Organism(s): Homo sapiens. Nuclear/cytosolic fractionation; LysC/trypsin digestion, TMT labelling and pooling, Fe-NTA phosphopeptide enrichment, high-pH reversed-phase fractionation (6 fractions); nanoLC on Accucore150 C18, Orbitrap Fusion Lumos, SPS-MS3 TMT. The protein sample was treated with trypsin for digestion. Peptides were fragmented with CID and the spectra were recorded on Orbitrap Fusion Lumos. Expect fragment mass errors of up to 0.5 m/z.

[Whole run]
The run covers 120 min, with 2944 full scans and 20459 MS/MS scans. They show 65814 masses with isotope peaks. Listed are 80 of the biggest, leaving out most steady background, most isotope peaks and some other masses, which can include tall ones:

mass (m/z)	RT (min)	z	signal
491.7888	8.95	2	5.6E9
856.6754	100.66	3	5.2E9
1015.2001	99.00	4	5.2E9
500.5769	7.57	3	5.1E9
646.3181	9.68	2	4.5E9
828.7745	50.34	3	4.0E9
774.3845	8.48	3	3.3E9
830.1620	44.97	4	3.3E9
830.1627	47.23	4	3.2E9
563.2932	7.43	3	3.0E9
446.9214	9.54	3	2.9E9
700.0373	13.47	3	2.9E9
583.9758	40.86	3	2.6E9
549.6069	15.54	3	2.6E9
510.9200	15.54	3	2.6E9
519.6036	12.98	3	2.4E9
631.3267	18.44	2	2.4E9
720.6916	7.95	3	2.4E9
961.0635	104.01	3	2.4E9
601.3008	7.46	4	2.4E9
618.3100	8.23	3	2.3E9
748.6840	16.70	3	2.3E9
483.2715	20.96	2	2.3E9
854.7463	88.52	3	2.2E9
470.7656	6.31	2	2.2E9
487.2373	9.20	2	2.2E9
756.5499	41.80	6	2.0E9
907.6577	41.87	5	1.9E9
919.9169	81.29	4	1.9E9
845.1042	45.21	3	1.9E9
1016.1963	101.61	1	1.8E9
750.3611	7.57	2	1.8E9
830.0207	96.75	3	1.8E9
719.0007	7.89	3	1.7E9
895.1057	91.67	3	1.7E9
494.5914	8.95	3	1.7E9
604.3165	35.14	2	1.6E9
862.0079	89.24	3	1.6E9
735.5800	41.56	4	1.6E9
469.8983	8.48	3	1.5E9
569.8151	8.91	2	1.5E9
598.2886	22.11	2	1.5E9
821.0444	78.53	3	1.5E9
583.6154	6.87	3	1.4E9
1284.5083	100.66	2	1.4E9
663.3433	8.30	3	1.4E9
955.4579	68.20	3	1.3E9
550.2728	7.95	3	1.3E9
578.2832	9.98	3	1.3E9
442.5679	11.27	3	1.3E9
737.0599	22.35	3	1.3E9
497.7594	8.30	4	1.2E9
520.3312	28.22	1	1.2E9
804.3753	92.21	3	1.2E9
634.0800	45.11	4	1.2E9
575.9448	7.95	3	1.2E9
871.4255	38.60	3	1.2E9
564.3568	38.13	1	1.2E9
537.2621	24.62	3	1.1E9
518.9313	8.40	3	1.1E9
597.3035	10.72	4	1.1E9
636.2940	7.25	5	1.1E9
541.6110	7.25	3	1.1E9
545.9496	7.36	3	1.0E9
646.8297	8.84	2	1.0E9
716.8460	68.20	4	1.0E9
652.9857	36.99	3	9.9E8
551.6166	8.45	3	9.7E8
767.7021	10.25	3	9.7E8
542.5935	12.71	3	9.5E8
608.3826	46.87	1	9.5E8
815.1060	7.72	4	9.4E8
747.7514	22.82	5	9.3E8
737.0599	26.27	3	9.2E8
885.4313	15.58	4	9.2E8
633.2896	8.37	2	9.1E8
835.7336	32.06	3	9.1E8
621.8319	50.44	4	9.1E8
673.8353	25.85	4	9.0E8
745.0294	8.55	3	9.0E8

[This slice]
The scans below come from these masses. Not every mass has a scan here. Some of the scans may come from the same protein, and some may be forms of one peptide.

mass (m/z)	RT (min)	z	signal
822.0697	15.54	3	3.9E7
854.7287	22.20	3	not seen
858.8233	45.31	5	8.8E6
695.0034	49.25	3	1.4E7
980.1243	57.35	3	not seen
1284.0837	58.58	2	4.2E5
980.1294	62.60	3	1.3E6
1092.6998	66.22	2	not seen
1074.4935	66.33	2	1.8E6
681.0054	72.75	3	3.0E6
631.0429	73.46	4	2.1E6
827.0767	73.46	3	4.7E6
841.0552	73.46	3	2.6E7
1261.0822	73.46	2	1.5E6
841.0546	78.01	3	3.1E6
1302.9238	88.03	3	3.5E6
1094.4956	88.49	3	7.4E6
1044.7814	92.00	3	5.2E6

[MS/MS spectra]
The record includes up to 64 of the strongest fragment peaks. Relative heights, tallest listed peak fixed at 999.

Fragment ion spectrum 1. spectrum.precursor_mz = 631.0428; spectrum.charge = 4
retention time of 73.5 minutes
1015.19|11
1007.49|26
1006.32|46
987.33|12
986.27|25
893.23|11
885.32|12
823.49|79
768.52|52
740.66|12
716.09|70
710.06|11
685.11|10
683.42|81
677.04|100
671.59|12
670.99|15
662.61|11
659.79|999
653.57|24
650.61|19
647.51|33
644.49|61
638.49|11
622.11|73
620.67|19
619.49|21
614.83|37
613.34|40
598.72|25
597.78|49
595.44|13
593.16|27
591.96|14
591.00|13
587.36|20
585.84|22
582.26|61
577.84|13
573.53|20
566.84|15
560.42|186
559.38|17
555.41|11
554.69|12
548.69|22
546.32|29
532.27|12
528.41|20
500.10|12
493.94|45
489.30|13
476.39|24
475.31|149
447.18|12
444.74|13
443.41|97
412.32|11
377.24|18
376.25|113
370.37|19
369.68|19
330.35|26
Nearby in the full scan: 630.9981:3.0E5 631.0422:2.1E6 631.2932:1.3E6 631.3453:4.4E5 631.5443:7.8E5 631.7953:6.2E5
Fragment assignments: 376.25 (y1), 475.31 (y2), 546.32 (y3), 585.84 (y9^2+), 768.52 (y12^2+), 613.34 (b3), 823.49 (b5), 986.27 (b6), 377.24 (y1 isotope), 476.39 (y2 isotope), 987.33 (b6 isotope)
Top hit: (tmt)-ESS(ph)PLYS(ph)PTFSDSTSAVK(tmt)
Match probability: 30%
Other possibilities: (tmt)-ESS(ph)PLYSPTFS(ph)DSTSAVK(tmt), 10%; (tmt)-ESS(ph)PLYSPTFSDS(ph)TSAVK(tmt), 10%; (tmt)-ESS(ph)PLYSPTFSDSTS(ph)AVK(tmt), 10%

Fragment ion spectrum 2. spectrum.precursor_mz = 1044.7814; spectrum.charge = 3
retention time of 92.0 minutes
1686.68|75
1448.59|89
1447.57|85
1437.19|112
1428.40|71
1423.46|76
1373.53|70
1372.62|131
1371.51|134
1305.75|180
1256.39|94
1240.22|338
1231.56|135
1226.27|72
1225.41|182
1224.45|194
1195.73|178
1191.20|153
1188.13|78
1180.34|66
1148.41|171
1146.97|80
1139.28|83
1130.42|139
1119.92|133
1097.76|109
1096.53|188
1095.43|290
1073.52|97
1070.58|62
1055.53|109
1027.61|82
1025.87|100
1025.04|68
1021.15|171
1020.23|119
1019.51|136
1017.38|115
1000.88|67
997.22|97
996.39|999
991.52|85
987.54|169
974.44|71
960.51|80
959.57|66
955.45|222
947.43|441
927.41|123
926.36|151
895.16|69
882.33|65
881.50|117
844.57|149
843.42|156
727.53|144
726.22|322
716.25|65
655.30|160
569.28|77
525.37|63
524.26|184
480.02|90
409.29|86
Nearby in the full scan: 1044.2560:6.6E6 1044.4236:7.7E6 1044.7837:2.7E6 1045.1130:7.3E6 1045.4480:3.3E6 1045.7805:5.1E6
Fragment assignments: 524.26 (y4), 655.30 (y5), 726.22 (y6), 926.36 (y8), 1447.57 (y12), 881.50 (y15^2+), 1019.51 (y17^2+), 1119.92 (y19^2+), 1095.43 (b8), 1224.45 (b9), 1371.51 (b10), 843.42 (b13^2+), 1686.68 (y14-H2O), 1070.58 (y19-H3PO4^2+), 525.37 (y4 isotope), 1096.53 (b8 isotope), 1225.41 (b9 isotope), 1372.62 (b10 isotope), 1448.59 (y12 isotope)
Top hit: (tmt)-SEQSSM(ox)SIEFGQES(ph)PEQSLAMDFSR
Match probability: 80%
Other possibilities: (tmt)-SEQSSM(ox)SIEFGQESPEQS(ph)LAMDFSR, 5%

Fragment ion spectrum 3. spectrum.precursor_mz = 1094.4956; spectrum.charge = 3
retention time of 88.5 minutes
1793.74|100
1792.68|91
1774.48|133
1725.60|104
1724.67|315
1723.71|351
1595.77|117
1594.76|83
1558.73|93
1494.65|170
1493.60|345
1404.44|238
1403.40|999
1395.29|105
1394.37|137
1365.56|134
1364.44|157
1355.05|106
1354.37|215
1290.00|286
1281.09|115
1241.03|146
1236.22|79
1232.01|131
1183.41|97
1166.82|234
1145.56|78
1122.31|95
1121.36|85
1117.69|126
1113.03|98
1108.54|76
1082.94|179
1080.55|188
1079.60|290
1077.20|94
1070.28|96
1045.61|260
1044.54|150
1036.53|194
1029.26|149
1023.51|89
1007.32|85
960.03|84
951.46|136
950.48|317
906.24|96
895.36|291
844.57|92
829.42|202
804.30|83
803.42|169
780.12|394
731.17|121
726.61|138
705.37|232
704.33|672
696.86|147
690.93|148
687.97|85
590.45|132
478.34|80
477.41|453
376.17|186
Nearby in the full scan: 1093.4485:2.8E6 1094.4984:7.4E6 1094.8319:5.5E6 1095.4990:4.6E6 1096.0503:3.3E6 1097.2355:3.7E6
Fragment assignments: 376.17 (y1), 477.41 (y2), 590.45 (y3), 704.33 (y4), 803.42 (y5), 950.48 (y6), 1079.60 (y7), 1558.73 (y11), 780.12 (y11^2+), 844.57 (y12^2+), 895.36 (y13^2+), 906.24 (b6), 1007.32 (b7), 1121.36 (b8), 1364.44 (b10), 1493.60 (b11), 1594.76 (b12), 1723.71 (b13), 1166.82 (b18^2+), 1290.00 (b20^2+), 1403.40 (b22^2+), 1792.68 (b14-H3PO4), 1117.69 (b18-H3PO4^2+), 1354.37 (y21^2+ or b22-H3PO4^2+), 478.34 (y2 isotope), 705.37 (y4 isotope), 804.30 (y5 isotope), 951.46 (y6 isotope), 1080.55 (y7 isotope), 1365.56 (b10 isotope), 1494.65 (b11 isotope), 1724.67 (b13 isotope), 1793.74 (b14-H3PO4 isotope)
Top hit: (tmt)-DVMSDETNNEETES(ph)PSQEFVNITK(tmt)
Match probability: 55%
Other possibilities: (tmt)-DVMSDETNNEETESPS(ph)QEFVNITK(tmt), 40%

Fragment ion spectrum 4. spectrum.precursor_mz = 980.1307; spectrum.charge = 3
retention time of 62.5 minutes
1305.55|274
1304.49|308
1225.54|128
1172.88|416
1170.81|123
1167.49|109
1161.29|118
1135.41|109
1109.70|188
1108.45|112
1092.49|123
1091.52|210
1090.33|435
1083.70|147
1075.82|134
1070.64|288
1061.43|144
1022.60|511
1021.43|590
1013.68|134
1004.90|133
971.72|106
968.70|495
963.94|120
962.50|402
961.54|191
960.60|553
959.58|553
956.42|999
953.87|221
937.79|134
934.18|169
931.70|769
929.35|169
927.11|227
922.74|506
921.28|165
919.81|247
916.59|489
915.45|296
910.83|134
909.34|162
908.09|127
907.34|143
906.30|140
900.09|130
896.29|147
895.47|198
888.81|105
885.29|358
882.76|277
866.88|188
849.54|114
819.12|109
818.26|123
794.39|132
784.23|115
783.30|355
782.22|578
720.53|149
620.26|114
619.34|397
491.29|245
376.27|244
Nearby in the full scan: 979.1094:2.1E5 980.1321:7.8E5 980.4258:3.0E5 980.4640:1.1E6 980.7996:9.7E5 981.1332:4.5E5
Fragment assignments: 376.27 (y1), 491.29 (y2), 619.34 (y3), 782.22 (y4), 895.47 (y5), 1083.70 (y7), 959.58 (y15^2+), 794.39 (b5), 1021.43 (b7), 1108.45 (b8), 1304.49 (b10), 885.29 (b14^2+), 620.26 (y3 isotope), 783.30 (y4 isotope), 1305.55 (b10 isotope)
Top hit: (tmt)-QGS(ph)PDQVSPVSEM(ox)TSTSLYQDK(tmt)
Match probability: 98%
Other possibilities: none in contention

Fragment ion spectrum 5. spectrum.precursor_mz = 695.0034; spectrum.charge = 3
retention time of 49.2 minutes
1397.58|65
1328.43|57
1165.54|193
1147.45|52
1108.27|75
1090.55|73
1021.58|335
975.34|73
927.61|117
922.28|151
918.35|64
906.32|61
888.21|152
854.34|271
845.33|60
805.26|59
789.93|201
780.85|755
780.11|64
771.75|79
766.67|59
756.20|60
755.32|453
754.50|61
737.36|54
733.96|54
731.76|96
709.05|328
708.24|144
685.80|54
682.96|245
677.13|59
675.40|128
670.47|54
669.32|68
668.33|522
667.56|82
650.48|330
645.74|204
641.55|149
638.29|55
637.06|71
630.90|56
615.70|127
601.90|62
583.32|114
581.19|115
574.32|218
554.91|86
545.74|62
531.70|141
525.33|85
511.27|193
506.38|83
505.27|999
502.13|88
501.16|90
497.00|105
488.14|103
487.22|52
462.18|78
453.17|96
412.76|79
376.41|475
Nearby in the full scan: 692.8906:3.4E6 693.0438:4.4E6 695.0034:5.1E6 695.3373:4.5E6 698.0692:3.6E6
Fragment assignments: 376.41 (y1), 505.27 (y2), 668.33 (y3), 755.32 (y4), 918.35 (y5), 975.34 (y6), 531.70 (y7^2+), 645.74 (y9^2+), 922.28 (b6), 1021.58 (b7), 511.27 (b7^2+), 554.91 (b8^2+), 1165.54 (b9), 583.32 (b9^2+), 1328.43 (b10), 708.24 (b11^2+), 789.93 (b12^2+), 854.34 (b13^2+), 487.22 (y2-H2O), 737.36 (y4-H2O), 733.96 (y11-H2O^2+), 501.16 (b3-H3PO4), 462.18 (b7-H3PO4^2+), 1090.55 (b8-H2O), 545.74 (b8-H2O^2+), 1147.45 (b9-H2O), 574.32 (b9-H2O^2+), 615.70 (b10-H3PO4^2+), 1397.58 (b11-H2O), 780.85 (b12-H2O^2+), 805.26 (b13-H3PO4^2+), 845.33 (b13-H2O^2+), 488.14 (y6^2+ or y2-NH3), 581.19 (b3-H2O or y8^2+), 506.38 (y2 isotope), 669.32 (y3 isotope), 756.20 (y4 isotope)
Top hit: (tmt)-TTS(ph)PPEVSGYSYEK(tmt)
Match probability: 80%
Other possibilities: (tmt)-TT(ph)SPPEVSGYSYEK(tmt), 10%; (tmt)-T(ph)TSPPEVSGYSYEK(tmt), 5%

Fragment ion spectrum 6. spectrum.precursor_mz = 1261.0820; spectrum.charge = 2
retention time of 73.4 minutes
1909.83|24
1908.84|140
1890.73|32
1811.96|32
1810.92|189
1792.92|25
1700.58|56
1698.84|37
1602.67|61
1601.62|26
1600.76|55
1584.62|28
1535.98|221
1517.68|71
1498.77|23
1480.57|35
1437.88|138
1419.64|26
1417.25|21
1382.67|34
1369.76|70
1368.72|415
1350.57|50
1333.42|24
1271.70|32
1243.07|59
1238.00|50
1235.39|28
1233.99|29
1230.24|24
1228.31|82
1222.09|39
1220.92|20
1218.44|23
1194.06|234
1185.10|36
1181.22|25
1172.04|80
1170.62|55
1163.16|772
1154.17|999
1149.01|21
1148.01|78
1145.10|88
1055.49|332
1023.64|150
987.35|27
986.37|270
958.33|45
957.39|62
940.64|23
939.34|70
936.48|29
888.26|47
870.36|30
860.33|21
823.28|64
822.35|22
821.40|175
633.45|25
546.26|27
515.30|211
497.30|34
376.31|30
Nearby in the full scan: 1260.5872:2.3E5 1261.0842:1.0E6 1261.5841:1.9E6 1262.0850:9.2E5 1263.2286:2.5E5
Fragment assignments: 376.31 (y1), 546.26 (y3), 633.45 (y4), 821.40 (y6), 936.48 (y7), 1023.64 (y8), 1170.62 (y9), 1271.70 (y10), 1368.72 (y11), 1698.84 (y13), 1908.84 (y15), 823.28 (b5), 986.37 (b6), 1700.58 (b12), 1350.57 (y11-H2O), 1517.68 (y12-H2O), 1600.76 (y13-H3PO4), 1810.92 (y15-H3PO4), 515.30 (b3-H3PO4), 888.26 (b6-H3PO4), 1055.49 (b7-H3PO4), 1333.42 (b9-H2O), 1480.57 (b10-H2O), 1602.67 (b12-H3PO4), 822.35 (y6 isotope), 987.35 (b6 isotope), 1369.76 (y11 isotope), 1601.62 (y13-H3PO4 isotope), 1811.96 (y15-H3PO4 isotope), 1909.83 (y15 isotope)
Top hit: (tmt)-ESS(ph)PLYS(ph)PTFSDSTSAVK(tmt)
Match probability: 85%
Other possibilities: (tmt)-ES(ph)SPLYS(ph)PTFSDSTSAVK(tmt), 15%

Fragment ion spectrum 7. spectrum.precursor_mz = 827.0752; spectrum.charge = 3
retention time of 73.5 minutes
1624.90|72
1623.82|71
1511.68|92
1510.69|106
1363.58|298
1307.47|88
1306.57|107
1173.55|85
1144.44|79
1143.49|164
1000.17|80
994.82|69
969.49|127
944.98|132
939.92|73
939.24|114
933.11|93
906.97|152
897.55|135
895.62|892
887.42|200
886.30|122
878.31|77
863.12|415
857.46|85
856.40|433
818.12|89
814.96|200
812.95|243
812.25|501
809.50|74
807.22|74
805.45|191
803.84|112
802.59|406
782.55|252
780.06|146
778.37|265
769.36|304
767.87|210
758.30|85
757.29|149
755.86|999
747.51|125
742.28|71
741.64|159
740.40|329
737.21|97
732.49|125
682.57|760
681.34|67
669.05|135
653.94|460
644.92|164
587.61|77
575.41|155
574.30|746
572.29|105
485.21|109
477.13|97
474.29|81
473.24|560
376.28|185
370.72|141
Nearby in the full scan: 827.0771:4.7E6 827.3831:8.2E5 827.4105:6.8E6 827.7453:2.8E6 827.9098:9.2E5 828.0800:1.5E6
Fragment assignments: 376.28 (y1), 574.30 (y3), 856.40 (y5), 969.49 (y6), 485.21 (y6^2+), 1173.55 (y8), 587.61 (y8^2+), 669.05 (y9^2+), 897.55 (y13^2+), 572.29 (b4), 757.29 (b7), 886.30 (b8), 1143.49 (b10), 1306.57 (b11), 653.94 (b11^2+), 1363.58 (b12), 682.57 (b12^2+), 1510.69 (b13), 755.86 (b13^2+), 1623.82 (b14), 812.25 (b14^2+), 863.12 (b15^2+), 644.92 (b11-H2O^2+), 473.24 (a3), 575.41 (y3 isotope), 758.30 (b7 isotope), 857.46 (y5 isotope), 1144.44 (b10 isotope), 1307.47 (b11 isotope), 1511.68 (b13 isotope)
Top hit: (tmt)-AAEAGGAEEQYGFLTT(ph)PTK(tmt)
Match probability: 85%
Other possibilities: (tmt)-AAEAGGAEEQYGFLT(ph)TPTK(tmt), 10%

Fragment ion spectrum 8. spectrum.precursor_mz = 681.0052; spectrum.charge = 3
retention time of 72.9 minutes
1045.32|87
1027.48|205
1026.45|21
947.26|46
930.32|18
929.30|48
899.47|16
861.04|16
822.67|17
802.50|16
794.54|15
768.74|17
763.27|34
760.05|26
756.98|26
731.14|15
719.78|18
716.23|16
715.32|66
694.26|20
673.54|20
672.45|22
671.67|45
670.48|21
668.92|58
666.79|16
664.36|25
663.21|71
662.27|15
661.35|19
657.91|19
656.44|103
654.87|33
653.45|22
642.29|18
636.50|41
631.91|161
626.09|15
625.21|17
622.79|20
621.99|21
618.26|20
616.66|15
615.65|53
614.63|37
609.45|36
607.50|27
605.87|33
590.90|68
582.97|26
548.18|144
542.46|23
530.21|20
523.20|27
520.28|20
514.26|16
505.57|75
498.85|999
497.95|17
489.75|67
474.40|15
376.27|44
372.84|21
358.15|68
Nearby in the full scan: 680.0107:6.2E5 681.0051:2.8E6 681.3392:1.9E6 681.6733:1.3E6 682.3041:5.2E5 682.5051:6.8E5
Fragment assignments: 376.27 (y1), 715.32 (y4), 498.85 (y7^2+), 542.46 (y8^2+), 590.90 (y9^2+), 694.26 (b4), 1045.32 (b7), 763.27 (b5-H3PO4), 1027.48 (b7-H2O), 716.23 (y4 isotope)
Top hit: (tmt)-S(ph)PSLS(ph)PSPPSPLEK(tmt)
Match probability: 75%
Other possibilities: (tmt)-SPS(ph)LS(ph)PSPPSPLEK(tmt), 20%

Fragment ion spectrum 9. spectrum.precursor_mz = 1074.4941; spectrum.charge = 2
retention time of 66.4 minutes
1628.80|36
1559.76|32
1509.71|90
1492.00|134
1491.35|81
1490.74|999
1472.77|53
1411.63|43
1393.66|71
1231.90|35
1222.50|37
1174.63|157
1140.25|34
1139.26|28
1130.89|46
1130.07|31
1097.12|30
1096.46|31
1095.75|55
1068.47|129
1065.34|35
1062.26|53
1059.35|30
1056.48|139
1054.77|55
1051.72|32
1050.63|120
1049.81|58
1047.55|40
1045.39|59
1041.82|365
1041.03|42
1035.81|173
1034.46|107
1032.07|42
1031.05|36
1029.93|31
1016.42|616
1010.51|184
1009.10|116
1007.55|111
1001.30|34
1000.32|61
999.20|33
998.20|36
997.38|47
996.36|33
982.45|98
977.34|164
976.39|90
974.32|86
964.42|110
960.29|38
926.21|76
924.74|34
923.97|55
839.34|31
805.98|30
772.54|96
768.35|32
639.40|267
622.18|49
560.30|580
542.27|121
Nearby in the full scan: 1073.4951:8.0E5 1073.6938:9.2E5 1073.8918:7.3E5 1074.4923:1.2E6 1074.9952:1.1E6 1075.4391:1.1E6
Fragment assignments: 542.27 (y4), 639.40 (y5), 768.35 (y6), 839.34 (y7), 997.38 (y9), 1068.47 (y10), 1393.66 (y13), 1490.74 (y14), 1222.50 (b10), 1509.71 (b13), 1472.77 (y14-H2O), 1559.76 (y15-H3PO4), 560.30 (b4-H3PO4), 982.45 (b8-H3PO4), 1411.63 (b13-H3PO4), 998.20 (y9 isotope)
Top hit: (tmt)-SSSS(ph)PPIDAASAEPYGFR
Match probability: 80%
Other possibilities: (tmt)-S(ph)SSSPPIDAASAEPYGFR, 5%; (tmt)-SSS(ph)SPPIDAASAEPYGFR, 5%

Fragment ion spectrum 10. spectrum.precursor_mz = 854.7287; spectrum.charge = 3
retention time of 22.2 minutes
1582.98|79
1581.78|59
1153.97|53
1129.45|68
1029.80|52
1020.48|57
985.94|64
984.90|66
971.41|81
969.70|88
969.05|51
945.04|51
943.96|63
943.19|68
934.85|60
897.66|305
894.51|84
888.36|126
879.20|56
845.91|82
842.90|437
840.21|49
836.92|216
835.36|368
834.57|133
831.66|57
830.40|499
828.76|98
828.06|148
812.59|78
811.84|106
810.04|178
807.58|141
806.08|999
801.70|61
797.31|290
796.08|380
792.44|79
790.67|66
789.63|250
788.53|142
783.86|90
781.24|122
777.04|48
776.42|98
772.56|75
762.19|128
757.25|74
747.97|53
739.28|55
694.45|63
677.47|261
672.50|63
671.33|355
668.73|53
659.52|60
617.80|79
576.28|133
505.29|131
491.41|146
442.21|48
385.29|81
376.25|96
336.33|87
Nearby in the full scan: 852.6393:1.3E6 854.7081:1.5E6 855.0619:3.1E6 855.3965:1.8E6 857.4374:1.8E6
Fragment assignments: 376.25 (y1), 505.29 (y2), 576.28 (y3), 677.47 (y4), 806.08 (y5), 969.70 (y6), 1129.45 (y7), 1581.78 (y11), 897.66 (y13^2+), 491.41 (b6^2+), 888.36 (y13-H2O^2+), 671.33 (b4-H3PO4), 336.33 (b4-H3PO4^2+), 442.21 (b6-H3PO4^2+), 668.73 (b10-H3PO4^2+), 894.51 (b13-H3PO4^2+), 984.90 (b14-H2O^2+), 1020.48 (b15-H2O^2+), 788.53 (b11-H2O^2+ or y5-H2O), 672.50 (b4-H3PO4 isotope)
Top hit: (tmt)-TTRT(ph)PDTSTYC(cam)YETAEK(tmt)
Match probability: 85%
Other possibilities: (tmt)-TT(ph)RTPDTSTYC(cam)YETAEK(tmt), 5%; (tmt)-T(ph)TRTPDTSTYC(cam)YETAEK(tmt), 5%

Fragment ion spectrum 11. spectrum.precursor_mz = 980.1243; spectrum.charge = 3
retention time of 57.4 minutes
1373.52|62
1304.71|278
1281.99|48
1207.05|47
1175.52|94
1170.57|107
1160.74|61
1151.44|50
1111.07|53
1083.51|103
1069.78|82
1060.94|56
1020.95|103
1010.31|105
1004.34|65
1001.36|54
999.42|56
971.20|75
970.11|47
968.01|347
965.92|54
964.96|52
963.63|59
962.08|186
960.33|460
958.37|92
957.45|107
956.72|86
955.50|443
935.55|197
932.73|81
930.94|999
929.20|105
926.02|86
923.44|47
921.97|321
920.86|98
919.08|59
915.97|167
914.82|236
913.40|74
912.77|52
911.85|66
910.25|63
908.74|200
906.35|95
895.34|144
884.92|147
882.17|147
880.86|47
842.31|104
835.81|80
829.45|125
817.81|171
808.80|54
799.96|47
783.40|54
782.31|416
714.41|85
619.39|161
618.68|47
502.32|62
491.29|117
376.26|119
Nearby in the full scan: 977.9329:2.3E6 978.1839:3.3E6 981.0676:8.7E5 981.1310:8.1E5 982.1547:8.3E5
The same precursor as scan 4, but 5 min earlier. A modification may sit on another residue here, which would move the fragments between the two sites. Shared peaks include scan 4's b10, b14^2+, y1, y2, y3, y4, y5 and y7.
Fragment assignments: 376.26 (y1), 491.29 (y2), 619.39 (y3), 782.31 (y4), 895.34 (y5), 1083.51 (y7), 817.81 (y12^2+), 999.42 (y15^2+), 502.32 (b3), 714.41 (b5), 842.31 (b6), 1304.71 (b10), 884.92 (b14^2+), 1160.74 (b19^2+), 923.44 (b7-H2O), 1373.52 (b11-H2O), 835.81 (b14-H3PO4^2+), 970.11 (b16-H2O^2+), 1151.44 (b19-H2O^2+), 1175.52 (b20-H3PO4^2+), 1170.57 (y8 or y18^2+), 783.40 (y4 isotope)
Top hit: (tmt)-QGSPDQVS(ph)PVSEM(ox)TSTSLYQDK(tmt)
Match probability: 95%
Other possibilities: none in contention

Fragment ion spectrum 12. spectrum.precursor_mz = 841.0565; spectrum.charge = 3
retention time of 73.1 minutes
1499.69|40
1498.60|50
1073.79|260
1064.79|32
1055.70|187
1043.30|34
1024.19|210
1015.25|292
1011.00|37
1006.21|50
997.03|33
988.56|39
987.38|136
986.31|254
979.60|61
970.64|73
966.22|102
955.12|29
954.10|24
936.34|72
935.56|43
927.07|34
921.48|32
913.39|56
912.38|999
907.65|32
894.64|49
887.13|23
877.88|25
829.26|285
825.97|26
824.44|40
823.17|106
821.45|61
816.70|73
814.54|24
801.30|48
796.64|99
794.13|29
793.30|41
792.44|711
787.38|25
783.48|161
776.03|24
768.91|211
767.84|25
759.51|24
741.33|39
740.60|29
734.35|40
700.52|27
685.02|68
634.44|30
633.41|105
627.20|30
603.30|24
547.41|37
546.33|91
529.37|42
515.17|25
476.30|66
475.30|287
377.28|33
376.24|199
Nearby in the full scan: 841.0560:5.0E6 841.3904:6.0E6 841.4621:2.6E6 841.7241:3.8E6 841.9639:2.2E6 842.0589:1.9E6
Same neutral mass as scan 6, at another charge and at about the same time. Shared peaks include scan 6's b6, y1, y3, y4 and y6.
Fragment assignments: 376.24 (y1), 475.30 (y2), 546.33 (y3), 633.41 (y4), 734.35 (y5), 821.45 (y6), 685.02 (y11^2+), 955.12 (y15^2+), 986.31 (b6), 1498.60 (b10), 529.37 (y3-NH3), 515.17 (b3-H3PO4), 1024.19 (b16^2+ or b17-H3PO4^2+), 377.28 (y1 isotope), 476.30 (y2 isotope), 547.41 (y3 isotope), 634.44 (y4 isotope), 987.38 (b6 isotope), 1499.69 (b10 isotope)
Top hit: (tmt)-ESS(ph)PLYS(ph)PTFSDSTSAVK(tmt)
Match probability: 75%
Other possibilities: (tmt)-ES(ph)SPLYS(ph)PTFSDSTSAVK(tmt), 20%

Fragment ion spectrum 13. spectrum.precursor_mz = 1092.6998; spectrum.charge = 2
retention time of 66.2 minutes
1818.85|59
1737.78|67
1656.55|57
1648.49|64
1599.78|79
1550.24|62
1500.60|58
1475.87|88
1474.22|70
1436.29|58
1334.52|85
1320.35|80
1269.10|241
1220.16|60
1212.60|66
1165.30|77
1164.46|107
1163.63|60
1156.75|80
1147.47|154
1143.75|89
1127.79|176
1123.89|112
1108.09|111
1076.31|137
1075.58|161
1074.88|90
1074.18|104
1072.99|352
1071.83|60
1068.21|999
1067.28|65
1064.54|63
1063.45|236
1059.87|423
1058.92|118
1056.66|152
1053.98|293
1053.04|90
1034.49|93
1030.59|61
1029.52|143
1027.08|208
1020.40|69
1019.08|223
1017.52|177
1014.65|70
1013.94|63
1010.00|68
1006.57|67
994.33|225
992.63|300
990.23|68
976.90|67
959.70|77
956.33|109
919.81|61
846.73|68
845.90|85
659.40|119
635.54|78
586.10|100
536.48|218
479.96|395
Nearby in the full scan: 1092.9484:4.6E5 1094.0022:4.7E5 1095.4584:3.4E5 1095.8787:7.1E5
Fragment assignments: no ion series assigned
Top hit: none found

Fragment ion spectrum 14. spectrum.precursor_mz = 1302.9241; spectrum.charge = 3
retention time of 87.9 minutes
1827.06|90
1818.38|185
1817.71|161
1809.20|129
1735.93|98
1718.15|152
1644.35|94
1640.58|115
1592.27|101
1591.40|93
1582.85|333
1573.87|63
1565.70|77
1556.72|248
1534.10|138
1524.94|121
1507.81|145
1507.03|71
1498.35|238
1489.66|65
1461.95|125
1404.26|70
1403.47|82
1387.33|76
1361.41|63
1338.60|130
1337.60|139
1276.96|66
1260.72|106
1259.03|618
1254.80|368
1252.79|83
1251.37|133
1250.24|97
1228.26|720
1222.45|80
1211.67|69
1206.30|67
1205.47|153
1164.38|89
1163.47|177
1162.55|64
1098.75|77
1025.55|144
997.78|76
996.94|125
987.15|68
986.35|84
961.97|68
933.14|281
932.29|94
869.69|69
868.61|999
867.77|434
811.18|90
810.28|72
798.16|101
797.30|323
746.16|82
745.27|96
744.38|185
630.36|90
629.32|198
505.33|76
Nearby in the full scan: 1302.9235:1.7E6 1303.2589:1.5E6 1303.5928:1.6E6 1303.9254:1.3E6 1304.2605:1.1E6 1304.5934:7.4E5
Fragment assignments: 505.33 (y2), 797.30 (y4), 629.32 (b4), 744.38 (b5), 986.35 (b7), 867.77 (b11^2+), 996.94 (b14^2+), 1098.75 (b16^2+), 1163.47 (b17^2+), 1498.35 (b23^2+), 1565.70 (y11-NH3), 1817.71 (y14-H3PO4), 1507.03 (b24-H3PO4^2+), 630.36 (b4 isotope), 745.27 (b5 isotope), 798.16 (y4 isotope)
Top hit: (tmt)-QGVDDIEK(tmt)FEDEGAGFEESS(ph)ETGDYEEK(tmt)
Match probability: 35%
Other possibilities: (tmt)-QGVDDIEK(tmt)FEDEGAGFEES(ph)SETGDYEEK(tmt), 30%; (tmt)-QGVDDIEK(tmt)FEDEGAGFEESSET(ph)GDYEEK(tmt), 25%

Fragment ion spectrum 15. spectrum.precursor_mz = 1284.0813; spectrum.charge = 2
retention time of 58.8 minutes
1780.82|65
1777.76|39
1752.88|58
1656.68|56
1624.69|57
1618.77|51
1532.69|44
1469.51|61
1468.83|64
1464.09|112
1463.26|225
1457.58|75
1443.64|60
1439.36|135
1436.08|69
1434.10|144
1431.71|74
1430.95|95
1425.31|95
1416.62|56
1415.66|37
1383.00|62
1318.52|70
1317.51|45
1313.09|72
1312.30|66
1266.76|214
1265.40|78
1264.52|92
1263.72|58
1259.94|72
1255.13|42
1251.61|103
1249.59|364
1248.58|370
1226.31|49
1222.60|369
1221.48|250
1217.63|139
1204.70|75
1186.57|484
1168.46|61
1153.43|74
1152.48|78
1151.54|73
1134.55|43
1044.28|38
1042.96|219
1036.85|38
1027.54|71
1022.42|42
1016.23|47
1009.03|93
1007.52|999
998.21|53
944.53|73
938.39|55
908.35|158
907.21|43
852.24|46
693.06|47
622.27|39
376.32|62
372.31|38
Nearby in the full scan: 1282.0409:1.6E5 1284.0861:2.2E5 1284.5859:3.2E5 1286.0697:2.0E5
Fragment assignments: 376.32 (y1), 1151.54 (y8), 1248.58 (y9), 622.27 (b3), 938.39 (b7), 1152.48 (b9), 1416.62 (b11), 1317.51 (y10-H3PO4), 1430.95 (y11-H3PO4), 1618.77 (y13-H3PO4), 1022.42 (b8-NH3), 1221.48 (b10-H3PO4), 1318.52 (b11-H3PO4), 1249.59 (y9 isotope)
Top hit: (tmt)-DYNASASTIS(ph)PPSSMEEDK(tmt)
Match probability: 99%
Other possibilities: none in contention

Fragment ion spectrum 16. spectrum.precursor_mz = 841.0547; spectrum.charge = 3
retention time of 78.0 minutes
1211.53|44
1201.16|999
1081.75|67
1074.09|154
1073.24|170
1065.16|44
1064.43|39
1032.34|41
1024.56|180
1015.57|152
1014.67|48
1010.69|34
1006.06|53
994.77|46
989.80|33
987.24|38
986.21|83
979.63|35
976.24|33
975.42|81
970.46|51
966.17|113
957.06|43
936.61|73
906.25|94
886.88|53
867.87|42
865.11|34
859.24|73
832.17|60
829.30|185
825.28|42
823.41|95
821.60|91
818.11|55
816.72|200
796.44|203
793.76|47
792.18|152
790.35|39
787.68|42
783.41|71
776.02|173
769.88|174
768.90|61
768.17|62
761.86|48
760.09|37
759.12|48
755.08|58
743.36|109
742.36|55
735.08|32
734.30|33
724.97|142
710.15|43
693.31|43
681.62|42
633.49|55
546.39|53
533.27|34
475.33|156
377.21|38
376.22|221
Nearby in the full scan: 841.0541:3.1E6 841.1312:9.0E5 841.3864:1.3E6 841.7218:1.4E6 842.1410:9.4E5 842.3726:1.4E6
Fragment assignments: 376.22 (y1), 475.33 (y2), 546.39 (y3), 633.49 (y4), 734.30 (y5), 821.60 (y6), 936.61 (y7), 724.97 (y11^2+), 533.27 (b3), 743.36 (b5), 906.25 (b6), 975.42 (b7-H3PO4 or b16-H3PO4^2+), 377.21 (y1 isotope)
Top hit: (tmt)-ESSPLYS(ph)PTFS(ph)DSTSAVK(tmt)
Match probability: 35%
Other possibilities: (tmt)-ESSPLYS(ph)PT(ph)FSDSTSAVK(tmt), 20%; (tmt)-ESSPLYS(ph)PTFSDS(ph)TSAVK(tmt), 10%; (tmt)-ESS(ph)PLYSPTFS(ph)DSTSAVK(tmt), 10%

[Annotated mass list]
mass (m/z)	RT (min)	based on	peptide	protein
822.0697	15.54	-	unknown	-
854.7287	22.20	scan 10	(tmt)-TTRT(ph)PDTSTYC(cam)YETAEK(tmt) (site uncertain)	MAP1B
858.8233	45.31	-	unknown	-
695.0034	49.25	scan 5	(tmt)-TTS(ph)PPEVSGYSYEK(tmt) (site uncertain)	MAP1B
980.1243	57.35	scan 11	(tmt)-QGSPDQVS(ph)PVSEM(ox)TSTSLYQDK(tmt)	MAP1B
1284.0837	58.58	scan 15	(tmt)-DYNASASTIS(ph)PPSSMEEDK(tmt)	MAP1B
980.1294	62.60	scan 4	(tmt)-QGS(ph)PDQVSPVSEM(ox)TSTSLYQDK(tmt)	MAP1B
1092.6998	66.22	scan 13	unknown	-
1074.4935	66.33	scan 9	(tmt)-SSSS(ph)PPIDAASAEPYGFR (site uncertain)	MAP1B
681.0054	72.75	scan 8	(tmt)-S(ph)PSLS(ph)PSPPSPLEK(tmt) (site uncertain)	MAP1B
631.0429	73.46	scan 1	(tmt)-ESS(ph)PLYS(ph)PTFSDSTSAVK(tmt) (only a guess)	MAP1B, if the peptide is right
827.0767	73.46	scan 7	(tmt)-AAEAGGAEEQYGFLTT(ph)PTK(tmt) (site uncertain)	MAP1B
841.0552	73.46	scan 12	(tmt)-ESS(ph)PLYS(ph)PTFSDSTSAVK(tmt) (site uncertain)	MAP1B
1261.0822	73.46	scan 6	(tmt)-ESS(ph)PLYS(ph)PTFSDSTSAVK(tmt) (site uncertain)	MAP1B
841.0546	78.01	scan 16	(tmt)-ESSPLYS(ph)PTFS(ph)DSTSAVK(tmt) (only a guess)	MAP1B, if the peptide is right
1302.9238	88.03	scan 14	(tmt)-QGVDDIEK(tmt)FEDEGAGFEESS(ph)ETGDYEEK(tmt) (site uncertain)	MAP1B
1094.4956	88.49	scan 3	(tmt)-DVMSDETNNEETES(ph)PSQEFVNITK(tmt) (site uncertain)	MAP1B
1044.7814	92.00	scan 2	(tmt)-SEQSSM(ox)SIEFGQES(ph)PEQSLAMDFSR (site uncertain)	MAP1B

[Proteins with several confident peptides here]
- Scans 2, 3, 4, 5, 6, 7, 8, 9, 10, 11, 12, 14 and 15: 11 peptides of Microtubule-associated protein 1B (MAP1B, P46821). These scans cover residues 918-945, 1052-1070, 1141-1164, 1199-1217, 1256-1269, 1436-1457, 1640-1664, 1791-1808, 1816-1833, 1963-1976 and 2031-2047 of its 2468 residues. Scans 1 and 16 may belong here too.